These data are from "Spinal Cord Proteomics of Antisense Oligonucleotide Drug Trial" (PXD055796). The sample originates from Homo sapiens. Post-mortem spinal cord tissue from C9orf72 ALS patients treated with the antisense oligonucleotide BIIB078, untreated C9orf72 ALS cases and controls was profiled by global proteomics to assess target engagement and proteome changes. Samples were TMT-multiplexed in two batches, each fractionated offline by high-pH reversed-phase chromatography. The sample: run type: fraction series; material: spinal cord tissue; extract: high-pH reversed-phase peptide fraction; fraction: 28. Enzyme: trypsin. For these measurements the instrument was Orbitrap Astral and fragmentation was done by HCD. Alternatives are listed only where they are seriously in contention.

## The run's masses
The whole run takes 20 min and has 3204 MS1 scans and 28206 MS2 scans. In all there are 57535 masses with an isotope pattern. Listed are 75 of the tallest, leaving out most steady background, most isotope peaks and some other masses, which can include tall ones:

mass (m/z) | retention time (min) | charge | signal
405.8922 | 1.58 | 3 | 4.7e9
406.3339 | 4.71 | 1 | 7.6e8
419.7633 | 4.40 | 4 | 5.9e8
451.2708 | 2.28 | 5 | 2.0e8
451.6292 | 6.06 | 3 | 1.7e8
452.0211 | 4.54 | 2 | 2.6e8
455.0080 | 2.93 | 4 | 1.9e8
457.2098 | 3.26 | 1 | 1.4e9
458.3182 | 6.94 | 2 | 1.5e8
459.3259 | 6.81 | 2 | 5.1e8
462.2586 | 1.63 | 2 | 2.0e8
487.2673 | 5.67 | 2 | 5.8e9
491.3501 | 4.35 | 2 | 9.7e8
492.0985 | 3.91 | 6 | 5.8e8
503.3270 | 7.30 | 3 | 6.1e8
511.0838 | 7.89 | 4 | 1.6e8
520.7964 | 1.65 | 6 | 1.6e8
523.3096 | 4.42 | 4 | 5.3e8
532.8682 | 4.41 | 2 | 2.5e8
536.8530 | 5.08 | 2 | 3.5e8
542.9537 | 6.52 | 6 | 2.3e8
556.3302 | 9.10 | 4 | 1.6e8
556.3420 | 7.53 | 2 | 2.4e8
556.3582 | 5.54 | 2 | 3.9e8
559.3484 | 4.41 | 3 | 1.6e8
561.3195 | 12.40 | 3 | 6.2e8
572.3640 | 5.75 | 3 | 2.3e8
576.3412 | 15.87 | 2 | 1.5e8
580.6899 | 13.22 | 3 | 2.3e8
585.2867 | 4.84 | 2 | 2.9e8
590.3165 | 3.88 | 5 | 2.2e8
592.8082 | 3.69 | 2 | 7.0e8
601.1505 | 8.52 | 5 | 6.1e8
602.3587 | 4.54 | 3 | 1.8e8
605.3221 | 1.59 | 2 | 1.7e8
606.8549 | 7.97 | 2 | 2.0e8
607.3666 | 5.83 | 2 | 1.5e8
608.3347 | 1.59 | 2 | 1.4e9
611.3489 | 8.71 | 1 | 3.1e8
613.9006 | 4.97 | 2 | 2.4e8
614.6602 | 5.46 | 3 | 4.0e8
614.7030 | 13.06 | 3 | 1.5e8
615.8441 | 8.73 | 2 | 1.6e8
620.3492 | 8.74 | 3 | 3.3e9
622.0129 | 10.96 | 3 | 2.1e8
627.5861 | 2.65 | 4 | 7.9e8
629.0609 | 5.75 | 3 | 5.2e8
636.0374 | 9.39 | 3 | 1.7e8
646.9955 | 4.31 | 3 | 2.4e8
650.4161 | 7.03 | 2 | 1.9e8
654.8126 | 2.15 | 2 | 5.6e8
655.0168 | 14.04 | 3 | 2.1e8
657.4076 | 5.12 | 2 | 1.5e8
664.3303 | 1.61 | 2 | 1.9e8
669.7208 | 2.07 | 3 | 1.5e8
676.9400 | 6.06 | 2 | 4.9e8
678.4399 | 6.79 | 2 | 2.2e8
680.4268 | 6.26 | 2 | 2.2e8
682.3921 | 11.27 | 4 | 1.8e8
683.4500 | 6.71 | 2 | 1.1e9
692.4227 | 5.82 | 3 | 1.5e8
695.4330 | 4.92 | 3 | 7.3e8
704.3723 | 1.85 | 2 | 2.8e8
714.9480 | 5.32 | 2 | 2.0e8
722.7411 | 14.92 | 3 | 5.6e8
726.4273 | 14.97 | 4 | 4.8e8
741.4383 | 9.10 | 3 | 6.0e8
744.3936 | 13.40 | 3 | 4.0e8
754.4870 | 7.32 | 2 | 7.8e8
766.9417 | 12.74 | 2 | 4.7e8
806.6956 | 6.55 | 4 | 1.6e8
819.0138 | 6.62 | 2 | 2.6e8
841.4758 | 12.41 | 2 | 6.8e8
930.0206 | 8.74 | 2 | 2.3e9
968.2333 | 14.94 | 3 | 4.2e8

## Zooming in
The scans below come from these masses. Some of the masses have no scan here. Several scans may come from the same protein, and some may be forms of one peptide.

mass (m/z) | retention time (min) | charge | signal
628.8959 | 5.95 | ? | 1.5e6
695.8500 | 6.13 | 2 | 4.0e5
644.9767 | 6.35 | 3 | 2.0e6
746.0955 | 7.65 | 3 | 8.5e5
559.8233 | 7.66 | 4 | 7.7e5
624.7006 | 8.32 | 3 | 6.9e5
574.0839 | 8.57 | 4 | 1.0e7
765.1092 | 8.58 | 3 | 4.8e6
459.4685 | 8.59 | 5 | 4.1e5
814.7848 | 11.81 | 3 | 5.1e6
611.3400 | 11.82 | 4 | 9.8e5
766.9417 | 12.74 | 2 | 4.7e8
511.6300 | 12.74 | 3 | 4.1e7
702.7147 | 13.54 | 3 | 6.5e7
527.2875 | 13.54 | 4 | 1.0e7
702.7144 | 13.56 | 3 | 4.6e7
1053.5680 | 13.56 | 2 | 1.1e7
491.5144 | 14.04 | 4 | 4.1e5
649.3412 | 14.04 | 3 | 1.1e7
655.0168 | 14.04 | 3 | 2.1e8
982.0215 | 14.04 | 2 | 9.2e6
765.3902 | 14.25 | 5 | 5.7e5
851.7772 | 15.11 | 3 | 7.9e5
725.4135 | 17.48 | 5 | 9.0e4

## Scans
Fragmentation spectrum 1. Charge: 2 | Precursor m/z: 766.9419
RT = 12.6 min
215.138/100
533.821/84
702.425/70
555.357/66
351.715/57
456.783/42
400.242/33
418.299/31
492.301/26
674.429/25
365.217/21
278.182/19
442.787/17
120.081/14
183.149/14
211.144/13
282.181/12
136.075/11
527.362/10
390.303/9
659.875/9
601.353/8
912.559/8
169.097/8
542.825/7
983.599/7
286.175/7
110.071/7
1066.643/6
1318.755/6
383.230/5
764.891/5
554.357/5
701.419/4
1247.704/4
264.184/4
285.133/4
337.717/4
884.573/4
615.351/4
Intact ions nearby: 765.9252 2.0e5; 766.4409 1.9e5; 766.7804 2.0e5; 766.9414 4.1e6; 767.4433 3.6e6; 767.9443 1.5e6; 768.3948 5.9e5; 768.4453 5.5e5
Peptide candidates:
1. [TMTpro]-IHFPLATYAPV - near certain
Fragment ions:
- 110.071: H immonium
- 120.081: F immonium
- 136.075: Y immonium
- 169.097: AP internal
- 183.149: PL-CO internal
- 211.144: PL internal
- 215.138: y2
- 282.181: PLA internal
- 285.133: HF internal
- 286.175: y3
- 383.230: PLAT internal
- 390.303: a1
- 418.299: b1
- 456.783: b5++
- 492.301: b6++
- 527.362: a2
- 533.821: b7-H2O++
- 542.825: b7++
- 555.357: b2
- 615.351: b8-H2O++
- 659.875: b9++
- 674.429: a3
- 702.425: b3
- 912.559: b5
- 983.599: b6
- 1066.643: b7-H2O
- 1247.704: b8
- 1318.755: b9

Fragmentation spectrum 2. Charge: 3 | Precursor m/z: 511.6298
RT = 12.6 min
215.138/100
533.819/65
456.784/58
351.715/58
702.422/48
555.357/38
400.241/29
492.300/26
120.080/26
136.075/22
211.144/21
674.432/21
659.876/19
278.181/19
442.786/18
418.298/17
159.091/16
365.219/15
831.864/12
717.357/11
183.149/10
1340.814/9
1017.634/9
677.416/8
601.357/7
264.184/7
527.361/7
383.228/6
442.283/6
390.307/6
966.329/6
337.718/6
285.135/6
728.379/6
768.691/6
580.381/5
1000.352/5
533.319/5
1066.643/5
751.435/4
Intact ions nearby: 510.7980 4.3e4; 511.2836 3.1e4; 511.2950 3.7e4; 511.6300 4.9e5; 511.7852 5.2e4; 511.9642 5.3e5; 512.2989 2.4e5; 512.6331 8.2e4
The same neutral mass as scan 1, in a different charge state and at about the same time. Recurring here: scan 1's b1, b2, b3, b5++, b6++, b9++ and y2.
Peptide candidates:
1. [TMTpro]-IHFPLATYAPV - near certain
Fragment ions:
- 120.080: F immonium
- 136.075: Y immonium
- 183.149: PL-CO internal
- 211.144: PL internal
- 215.138: y2
- 278.181: b2++
- 285.135: HF internal
- 351.715: b3++
- 383.228: PLAT internal
- 390.307: a1
- 400.241: b4++
- 418.298: b1
- 456.784: b5++
- 492.300: b6++
- 527.361: a2
- 533.819: b7-H2O++
- 555.357: b2
- 659.876: b9++
- 674.432: a3
- 702.422: b3
- 1066.643: b7-H2O

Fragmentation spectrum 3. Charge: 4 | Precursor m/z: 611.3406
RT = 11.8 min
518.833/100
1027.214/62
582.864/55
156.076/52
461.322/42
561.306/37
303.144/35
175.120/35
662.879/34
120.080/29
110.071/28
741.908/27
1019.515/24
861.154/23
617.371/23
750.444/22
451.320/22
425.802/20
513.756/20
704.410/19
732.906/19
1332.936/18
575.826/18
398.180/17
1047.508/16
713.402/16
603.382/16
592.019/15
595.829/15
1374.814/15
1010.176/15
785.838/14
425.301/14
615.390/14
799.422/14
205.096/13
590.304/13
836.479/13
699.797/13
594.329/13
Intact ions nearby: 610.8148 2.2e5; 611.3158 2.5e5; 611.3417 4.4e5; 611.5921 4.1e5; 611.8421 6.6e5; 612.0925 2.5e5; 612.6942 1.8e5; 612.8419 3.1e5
Peptide candidates:
1. [TMTpro]-K[TMTpro]LADQC[Carbamidomethyl]TGLQGFLVFH - near certain
Fragment ions:
- 110.071: H immonium
- 120.080: F immonium
- 156.076: y1
- 205.096: GF internal
- 303.144: y2
- 425.802: b2++
- 461.322: b3++
- 518.833: b4++
- 582.864: b5++
- 662.879: b6++
- 713.402: b7++
- 732.906: b8-H2O++
- 741.908: b8++

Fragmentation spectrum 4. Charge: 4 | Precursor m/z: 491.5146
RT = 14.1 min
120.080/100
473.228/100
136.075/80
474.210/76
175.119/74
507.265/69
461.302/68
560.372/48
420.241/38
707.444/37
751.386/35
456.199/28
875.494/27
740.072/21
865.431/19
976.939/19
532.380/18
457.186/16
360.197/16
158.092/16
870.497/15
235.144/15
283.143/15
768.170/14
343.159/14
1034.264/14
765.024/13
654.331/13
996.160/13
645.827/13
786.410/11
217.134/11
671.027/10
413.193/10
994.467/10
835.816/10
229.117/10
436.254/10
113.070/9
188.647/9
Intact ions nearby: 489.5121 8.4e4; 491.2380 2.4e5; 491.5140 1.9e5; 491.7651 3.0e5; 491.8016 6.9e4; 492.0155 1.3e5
Peptide candidates:
1. [TMTpro]-VGVFYVENPFFGQR - near certain
Fragment ions:
- 120.080: F immonium
- 136.075: Y immonium
- 158.092: y1-NH3
- 175.119: y1
- 229.117: VE internal
- 343.159: VEN internal
- 360.197: y3
- 461.302: b2
- 507.265: y4
- 532.380: a3
- 560.372: b3
- 654.331: y5
- 707.444: b4
- 751.386: y6
- 865.431: y7
- 870.497: b5
- 994.467: y8

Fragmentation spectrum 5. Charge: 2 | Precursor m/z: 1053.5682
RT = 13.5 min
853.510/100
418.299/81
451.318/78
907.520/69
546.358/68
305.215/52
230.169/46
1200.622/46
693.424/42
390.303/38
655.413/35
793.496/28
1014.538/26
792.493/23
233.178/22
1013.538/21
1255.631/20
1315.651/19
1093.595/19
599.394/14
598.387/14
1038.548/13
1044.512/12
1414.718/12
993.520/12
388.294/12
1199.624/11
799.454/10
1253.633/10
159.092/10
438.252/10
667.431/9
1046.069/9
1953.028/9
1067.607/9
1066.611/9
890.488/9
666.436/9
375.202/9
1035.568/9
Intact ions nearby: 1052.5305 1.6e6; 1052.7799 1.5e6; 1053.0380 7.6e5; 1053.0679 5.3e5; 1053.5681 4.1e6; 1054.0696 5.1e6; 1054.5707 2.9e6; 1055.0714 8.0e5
Peptide candidates:
1. [TMTpro]-IQFVDWC[Carbamidomethyl]PTGFK[TMTpro] - near certain
Fragment ions:
- 159.092: W immonium
- 305.215: intact tag
- 375.202: QFV internal
- 390.303: a1
- 418.299: b1
- 451.318: y1
- 546.358: b2
- 598.387: y2
- 655.413: y3
- 693.424: b3
- 792.493: b4
- 853.510: y5
- 890.488: b5-NH3
- 907.520: b5
- 1013.538: y6
- 1014.538: y6 iso1
- 1093.595: b6
- 1199.624: y7
- 1253.633: b7

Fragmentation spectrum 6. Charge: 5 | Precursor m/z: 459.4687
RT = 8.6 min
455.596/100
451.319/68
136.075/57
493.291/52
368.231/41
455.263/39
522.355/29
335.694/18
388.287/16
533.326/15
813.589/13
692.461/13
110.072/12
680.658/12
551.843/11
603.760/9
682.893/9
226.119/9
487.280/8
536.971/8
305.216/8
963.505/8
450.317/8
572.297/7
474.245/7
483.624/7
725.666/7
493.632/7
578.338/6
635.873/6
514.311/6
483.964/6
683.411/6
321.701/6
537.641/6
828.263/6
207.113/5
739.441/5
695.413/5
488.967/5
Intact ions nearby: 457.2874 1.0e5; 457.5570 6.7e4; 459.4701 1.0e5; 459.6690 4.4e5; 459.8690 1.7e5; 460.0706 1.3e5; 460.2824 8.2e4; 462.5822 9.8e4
Peptide candidates:
1. [TMTpro]-LDHK[TMTpro]FDLMYAK[TMTpro] - near certain
Fragment ions:
- 110.072: H immonium
- 136.075: Y immonium
- 305.216: intact tag
- 335.694: b3++
- 368.231: b4+++
- 451.319: y1
- 455.596: b6+++
- 493.291: b7+++
- 522.355: y2
- 533.326: b2
- 536.971: b8+++
- 551.843: b4++
- 682.893: b6++
- 739.441: b7++

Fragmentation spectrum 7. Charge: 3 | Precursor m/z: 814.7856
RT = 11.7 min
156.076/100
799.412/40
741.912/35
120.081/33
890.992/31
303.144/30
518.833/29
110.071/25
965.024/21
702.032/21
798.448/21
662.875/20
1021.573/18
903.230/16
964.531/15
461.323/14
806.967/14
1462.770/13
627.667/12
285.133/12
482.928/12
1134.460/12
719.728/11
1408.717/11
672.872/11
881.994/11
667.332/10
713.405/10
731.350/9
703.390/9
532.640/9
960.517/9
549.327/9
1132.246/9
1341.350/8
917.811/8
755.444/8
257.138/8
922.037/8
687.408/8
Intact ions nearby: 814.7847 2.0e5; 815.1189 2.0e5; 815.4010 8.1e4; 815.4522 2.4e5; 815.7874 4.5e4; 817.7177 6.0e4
The same neutral mass as scan 3, at another charge and at about the same time. Shared peaks include scan 3's b3++, b4++, b6++, b7++, b8++, y1 and y2.
Peptide candidates:
1. [TMTpro]-K[TMTpro]LADQC[Carbamidomethyl]TGLQGFLVFH - near certain
Fragment ions:
- 110.071: H immonium
- 120.081: F immonium
- 156.076: y1
- 285.133: y2-H2O
- 303.144: y2
- 461.323: b3++
- 518.833: b4++
- 662.875: b6++
- 713.405: b7++
- 741.912: b8++
- 798.448: b9++
- 881.994: b11-H2O++
- 890.992: b11++
- 960.517: y8
- 964.531: b12++
- 965.024: b12++ iso1

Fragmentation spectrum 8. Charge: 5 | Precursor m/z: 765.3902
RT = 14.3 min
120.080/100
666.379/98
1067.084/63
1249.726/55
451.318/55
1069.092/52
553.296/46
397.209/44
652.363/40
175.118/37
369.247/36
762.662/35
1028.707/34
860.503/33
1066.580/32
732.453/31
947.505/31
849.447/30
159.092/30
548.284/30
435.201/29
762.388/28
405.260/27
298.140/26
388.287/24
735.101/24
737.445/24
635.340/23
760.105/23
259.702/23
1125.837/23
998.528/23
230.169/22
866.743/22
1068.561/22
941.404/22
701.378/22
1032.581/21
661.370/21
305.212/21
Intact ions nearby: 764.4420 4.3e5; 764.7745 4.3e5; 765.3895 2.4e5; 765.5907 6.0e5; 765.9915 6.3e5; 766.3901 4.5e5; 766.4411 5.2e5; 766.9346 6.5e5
Peptide candidates:
1. [TMTpro]-KLADQC[Carbamidomethyl]TGLQGFLVFHSFGGGTGSGFTSLLMER - toss-up
Fragment ions:
- 120.080: F immonium
- 175.118: y1
- 305.212: intact tag
- 435.201: y3
- 548.284: y4
- 661.370: y5
- 701.378: b10-H2O++
- 732.453: b4
- 849.447: y7
- 860.503: b5

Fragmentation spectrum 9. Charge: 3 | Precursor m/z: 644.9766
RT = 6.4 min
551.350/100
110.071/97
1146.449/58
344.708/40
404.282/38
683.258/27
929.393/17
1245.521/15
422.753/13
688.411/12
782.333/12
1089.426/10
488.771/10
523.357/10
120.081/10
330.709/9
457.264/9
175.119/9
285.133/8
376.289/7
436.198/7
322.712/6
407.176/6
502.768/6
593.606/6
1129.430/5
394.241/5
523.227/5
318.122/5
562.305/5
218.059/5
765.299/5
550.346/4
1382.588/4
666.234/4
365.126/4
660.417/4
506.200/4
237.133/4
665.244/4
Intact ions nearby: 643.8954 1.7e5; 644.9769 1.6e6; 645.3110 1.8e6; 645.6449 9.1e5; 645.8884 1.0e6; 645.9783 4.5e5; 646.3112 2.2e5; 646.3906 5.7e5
Peptide candidates:
1. [TMTpro]-VFHVGC[Carbamidomethyl]FVC[Carbamidomethyl]STC[Carbamidomethyl]R - near certain
Fragment ions:
- 110.071: H immonium
- 120.081: F immonium
- 175.119: y1
- 218.059: GC[Carbamidomethyl] internal
- 237.133: HV internal
- 285.133: FH internal
- 318.122: y2-NH3
- 344.708: b3++
- 365.126: GC[Carbamidomethyl]F internal
- 376.289: a1
- 394.241: b4++
- 404.282: b1
- 407.176: C[Carbamidomethyl]FV internal
- 422.753: b5++
- 436.198: y3
- 502.768: b6++
- 506.200: y4-NH3
- 523.227: y4
- 523.357: a2
- 551.350: b2
- 660.417: a3
- 665.244: y5-H2O
- 666.234: y5-NH3
- 683.258: y5
- 688.411: b3
- 765.299: y6-NH3
- 782.333: y6
- 929.393: y7
- 1089.426: y8
- 1129.430: y9-NH3
- 1146.449: y9
- 1245.521: y10
- 1382.588: y11

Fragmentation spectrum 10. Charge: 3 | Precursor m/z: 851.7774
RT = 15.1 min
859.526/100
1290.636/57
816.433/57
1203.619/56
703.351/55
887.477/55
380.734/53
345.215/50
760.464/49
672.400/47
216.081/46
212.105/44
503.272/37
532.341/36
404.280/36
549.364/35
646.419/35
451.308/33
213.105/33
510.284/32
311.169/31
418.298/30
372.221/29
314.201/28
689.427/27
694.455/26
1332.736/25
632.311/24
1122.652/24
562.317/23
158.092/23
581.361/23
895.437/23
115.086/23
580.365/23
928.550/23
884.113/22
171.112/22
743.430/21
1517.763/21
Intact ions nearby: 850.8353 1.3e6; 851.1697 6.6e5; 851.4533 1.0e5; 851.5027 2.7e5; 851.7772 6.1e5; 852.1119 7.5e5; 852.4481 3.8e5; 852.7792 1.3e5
Peptide candidates:
1. [TMTpro]-VQR[Deamidated]AVC[Carbamidomethyl]MLSNTTAIAEAWAR - very likely
Fragment ions:
- 158.092: y1-NH3
- 171.112: AV internal
- 345.215: b3++
- 372.221: b4-NH3++
- 380.734: b4++
- 404.280: b1
- 503.272: y4
- 510.284: b6++
- 532.341: b2
- 632.311: y5
- 672.400: b3-NH3
- 689.427: b3
- 703.351: y6
- 743.430: b4-NH3
- 760.464: b4
- 816.433: y7
- 859.526: b5
- 887.477: y8
- 1203.619: y11
- 1290.636: y12
- 1517.763: y14-NH3

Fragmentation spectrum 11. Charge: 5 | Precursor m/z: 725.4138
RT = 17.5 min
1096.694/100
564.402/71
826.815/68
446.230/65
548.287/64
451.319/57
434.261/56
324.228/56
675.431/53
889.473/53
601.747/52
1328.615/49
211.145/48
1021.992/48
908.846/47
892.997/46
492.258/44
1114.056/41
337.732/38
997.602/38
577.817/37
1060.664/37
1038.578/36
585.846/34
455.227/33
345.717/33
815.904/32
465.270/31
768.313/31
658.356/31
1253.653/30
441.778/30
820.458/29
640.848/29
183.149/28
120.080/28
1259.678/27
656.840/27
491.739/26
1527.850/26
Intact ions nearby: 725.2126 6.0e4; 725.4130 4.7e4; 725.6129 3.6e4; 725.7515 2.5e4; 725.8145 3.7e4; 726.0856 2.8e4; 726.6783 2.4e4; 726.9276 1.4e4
Peptide candidates:
1. [TMTpro]-EQYEQILAFVQGTVAEGAPIIPISAQLK[TMTpro] at M+1 - toss-up
Fragment ions:
- 120.080: F immonium
- 434.261: b1
- 451.319: y1
- 564.402: y2
- 675.431: y3-NH3
- 1060.664: y7

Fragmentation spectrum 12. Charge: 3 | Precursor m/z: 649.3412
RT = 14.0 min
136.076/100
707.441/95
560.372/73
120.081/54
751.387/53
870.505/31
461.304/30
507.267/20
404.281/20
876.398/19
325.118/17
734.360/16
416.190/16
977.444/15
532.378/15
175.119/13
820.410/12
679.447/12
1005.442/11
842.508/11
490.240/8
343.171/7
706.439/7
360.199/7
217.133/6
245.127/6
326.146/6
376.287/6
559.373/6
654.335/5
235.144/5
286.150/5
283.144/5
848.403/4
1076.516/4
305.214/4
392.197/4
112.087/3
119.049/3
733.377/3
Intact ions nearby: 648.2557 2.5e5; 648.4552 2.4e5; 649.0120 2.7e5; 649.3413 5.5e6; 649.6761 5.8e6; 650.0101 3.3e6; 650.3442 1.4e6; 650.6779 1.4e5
Against scan 4, this peptide measures about 17.03 Da lighter. Shared peaks include scan 4's b3, b4, b5, y1, y3, y4, y5 and y6. Shifted by that mass: that scan's y7 to 848.403, y8 to 977.444.
Peptide candidates:
1. [TMTpro]-VGVFYVEN[Ammonia-loss]PFFGQR - likely
Fragment ions:
- 112.087: R-NH3 immonium
- 120.081: F immonium
- 136.076: Y immonium
- 175.119: y1
- 217.133: PF-CO internal
- 245.127: PF internal
- 286.150: y2-NH3
- 305.214: intact tag
- 343.171: y3-NH3
- 360.199: y3
- 376.287: a1
- 392.197: PFF internal
- 404.281: b1
- 416.190: y7-NH3++
- 461.304: b2
- 490.240: y4-NH3
- 507.267: y4
- 532.378: a3
- 560.372: b3
- 654.335: y5
- 679.447: a4
- 707.441: b4
- 734.360: y6-NH3
- 751.387: y6
- 842.508: a5
- 848.403: y7
- 870.505: b5
- 977.444: y8
- 1076.516: y9

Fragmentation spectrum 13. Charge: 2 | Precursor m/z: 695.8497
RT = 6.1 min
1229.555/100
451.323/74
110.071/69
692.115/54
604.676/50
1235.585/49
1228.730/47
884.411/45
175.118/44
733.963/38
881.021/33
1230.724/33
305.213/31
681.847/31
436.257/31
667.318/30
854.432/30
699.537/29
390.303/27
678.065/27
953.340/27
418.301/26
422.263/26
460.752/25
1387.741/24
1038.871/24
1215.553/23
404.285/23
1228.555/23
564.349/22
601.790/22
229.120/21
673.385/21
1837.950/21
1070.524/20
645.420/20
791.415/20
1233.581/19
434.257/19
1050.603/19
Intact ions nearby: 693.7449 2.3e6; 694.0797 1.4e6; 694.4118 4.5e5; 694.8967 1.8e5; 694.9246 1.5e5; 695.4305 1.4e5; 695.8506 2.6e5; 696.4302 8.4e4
Peptide candidates:
1. [TMTpro]-MAC[Carbamidomethyl]C[Carbamidomethyl]LLYR - likely
Fragment ions:
- 175.118: y1
- 305.213: intact tag
- 436.257: b1
- 564.349: y4
- 667.318: b3
- 884.411: y6

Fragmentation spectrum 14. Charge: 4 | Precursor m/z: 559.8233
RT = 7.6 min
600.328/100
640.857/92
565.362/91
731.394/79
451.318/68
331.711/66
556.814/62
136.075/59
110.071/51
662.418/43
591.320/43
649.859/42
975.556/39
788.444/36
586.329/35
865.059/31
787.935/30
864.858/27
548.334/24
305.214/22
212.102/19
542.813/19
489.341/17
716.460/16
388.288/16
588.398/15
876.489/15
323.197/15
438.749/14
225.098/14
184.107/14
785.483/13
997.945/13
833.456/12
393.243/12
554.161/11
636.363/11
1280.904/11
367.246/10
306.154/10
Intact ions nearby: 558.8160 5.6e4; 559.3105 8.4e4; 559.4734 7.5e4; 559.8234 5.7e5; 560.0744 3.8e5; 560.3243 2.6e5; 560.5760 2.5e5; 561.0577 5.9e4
Peptide candidates:
1. [TMTpro]-ALVQC[Carbamidomethyl]VHSVYIPNK[TMTpro] - near certain
Fragment ions:
- 110.071: H immonium
- 136.075: Y immonium
- 184.107: PN-CO internal
- 212.102: PN internal
- 225.098: HS internal
- 305.214: intact tag
- 323.197: y3-NH3++
- 331.711: y3++
- 451.318: y1
- 548.334: y2-NH3
- 556.814: b7++
- 565.362: y2
- 588.398: b3
- 591.320: b8-H2O++
- 600.328: b8++
- 640.857: b9-H2O++
- 649.859: b9++
- 662.418: y3
- 716.460: b4
- 731.394: b10++
- 787.935: b11++
- 788.444: b11++ iso1
- 876.489: b5
- 975.556: b6

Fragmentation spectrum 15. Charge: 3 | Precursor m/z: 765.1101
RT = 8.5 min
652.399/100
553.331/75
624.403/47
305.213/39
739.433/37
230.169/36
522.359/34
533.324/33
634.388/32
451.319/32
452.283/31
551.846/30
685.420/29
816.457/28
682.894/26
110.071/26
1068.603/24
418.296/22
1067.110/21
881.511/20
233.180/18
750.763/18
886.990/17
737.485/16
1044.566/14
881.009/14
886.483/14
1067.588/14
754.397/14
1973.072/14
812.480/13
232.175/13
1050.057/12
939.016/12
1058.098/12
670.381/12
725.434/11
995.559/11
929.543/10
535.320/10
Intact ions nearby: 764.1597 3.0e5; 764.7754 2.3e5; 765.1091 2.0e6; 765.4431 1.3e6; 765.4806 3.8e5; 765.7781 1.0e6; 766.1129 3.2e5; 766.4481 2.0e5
The same neutral mass as scan 6, in a different charge state and at about the same time. Recurring here: scan 6's b2, b4++, b6++, b7++, y1 and y2.
Peptide candidates:
1. [TMTpro]-LDHK[TMTpro]FDLMYAK[TMTpro] - near certain
Fragment ions:
- 110.071: H immonium
- 305.213: intact tag
- 418.296: b1
- 451.319: y1
- 522.359: y2
- 533.324: b2
- 551.846: b4++
- 670.381: b3
- 682.894: b6++
- 685.420: y3
- 739.433: b7++
- 812.480: y8++
- 816.457: y4
- 881.009: y9++
- 881.511: y9++ iso1
- 886.483: b9++
- 886.990: b9++ iso1
- 929.543: y5
- 1044.566: y6

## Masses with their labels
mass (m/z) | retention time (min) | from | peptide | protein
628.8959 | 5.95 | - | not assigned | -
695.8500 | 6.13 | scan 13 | [TMTpro]-MAC[Carbamidomethyl]C[Carbamidomethyl]LLYR (uncertain) | TUBA1B (or a close relative), if the peptide is right
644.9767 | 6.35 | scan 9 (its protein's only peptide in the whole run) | [TMTpro]-VFHVGC[Carbamidomethyl]FVC[Carbamidomethyl]STC[Carbamidomethyl]R | TRIP6 (rests on one peptide)
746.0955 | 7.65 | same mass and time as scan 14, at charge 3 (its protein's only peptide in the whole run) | [TMTpro]-ALVQC[Carbamidomethyl]VHSVYIPNK[TMTpro] | SPATA20 (rests on one peptide)
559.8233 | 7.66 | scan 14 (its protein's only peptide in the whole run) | [TMTpro]-ALVQC[Carbamidomethyl]VHSVYIPNK[TMTpro] | SPATA20 (rests on one peptide)
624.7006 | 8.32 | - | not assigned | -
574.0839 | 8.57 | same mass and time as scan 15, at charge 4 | [TMTpro]-LDHK[TMTpro]FDLMYAK[TMTpro] | TUBA1B (or a close relative)
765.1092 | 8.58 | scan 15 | [TMTpro]-LDHK[TMTpro]FDLMYAK[TMTpro] | TUBA1B (or a close relative)
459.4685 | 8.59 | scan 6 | [TMTpro]-LDHK[TMTpro]FDLMYAK[TMTpro] | TUBA1B (or a close relative)
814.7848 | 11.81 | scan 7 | [TMTpro]-K[TMTpro]LADQC[Carbamidomethyl]TGLQGFLVFH | TUBA1B (or a close relative)
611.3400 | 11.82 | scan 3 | [TMTpro]-K[TMTpro]LADQC[Carbamidomethyl]TGLQGFLVFH | TUBA1B (or a close relative)
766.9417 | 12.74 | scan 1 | [TMTpro]-IHFPLATYAPV | TUBA1B (or a close relative)
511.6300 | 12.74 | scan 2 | [TMTpro]-IHFPLATYAPV | TUBA1B (or a close relative)
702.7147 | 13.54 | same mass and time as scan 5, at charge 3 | [TMTpro]-IQFVDWC[Carbamidomethyl]PTGFK[TMTpro] | TUBA1B (or a close relative)
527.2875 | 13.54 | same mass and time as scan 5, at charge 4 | [TMTpro]-IQFVDWC[Carbamidomethyl]PTGFK[TMTpro] | TUBA1B (or a close relative)
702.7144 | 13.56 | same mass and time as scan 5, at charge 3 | [TMTpro]-IQFVDWC[Carbamidomethyl]PTGFK[TMTpro] | TUBA1B (or a close relative)
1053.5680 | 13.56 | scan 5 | [TMTpro]-IQFVDWC[Carbamidomethyl]PTGFK[TMTpro] | TUBA1B (or a close relative)
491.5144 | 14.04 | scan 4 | [TMTpro]-VGVFYVENPFFGQR | PADI2
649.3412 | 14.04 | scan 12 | [TMTpro]-VGVFYVEN[Ammonia-loss]PFFGQR (uncertain) | PADI2, if the peptide is right
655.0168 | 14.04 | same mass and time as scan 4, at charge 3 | [TMTpro]-VGVFYVENPFFGQR | PADI2
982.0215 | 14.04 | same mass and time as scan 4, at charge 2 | [TMTpro]-VGVFYVENPFFGQR | PADI2
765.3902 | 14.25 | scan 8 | [TMTpro]-KLADQC[Carbamidomethyl]TGLQGFLVFHSFGGGTGSGFTSLLMER (uncertain) | TUBA1B (or a close relative), if the peptide is right
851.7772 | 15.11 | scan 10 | [TMTpro]-VQR[Deamidated]AVC[Carbamidomethyl]MLSNTTAIAEAWAR | TUBA1B (or a close relative)
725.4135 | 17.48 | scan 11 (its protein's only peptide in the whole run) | [TMTpro]-EQYEQILAFVQGTVAEGAPIIPISAQLK[TMTpro] at M+1 (uncertain) | EIF2S3B (or a close relative), if the peptide is right (rests on one peptide)

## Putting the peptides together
- Scans 1, 2, 3, 5, 6, 7, 10 and 15: 5 peptides of Tubulin alpha-1B chain (TUBA1B, P68363). These scans cover residues 124-139, 265-275, 341-352 and 371-401 of its 451 residues. Each could also come from a close relative. Scans 8 and 13 may belong here too.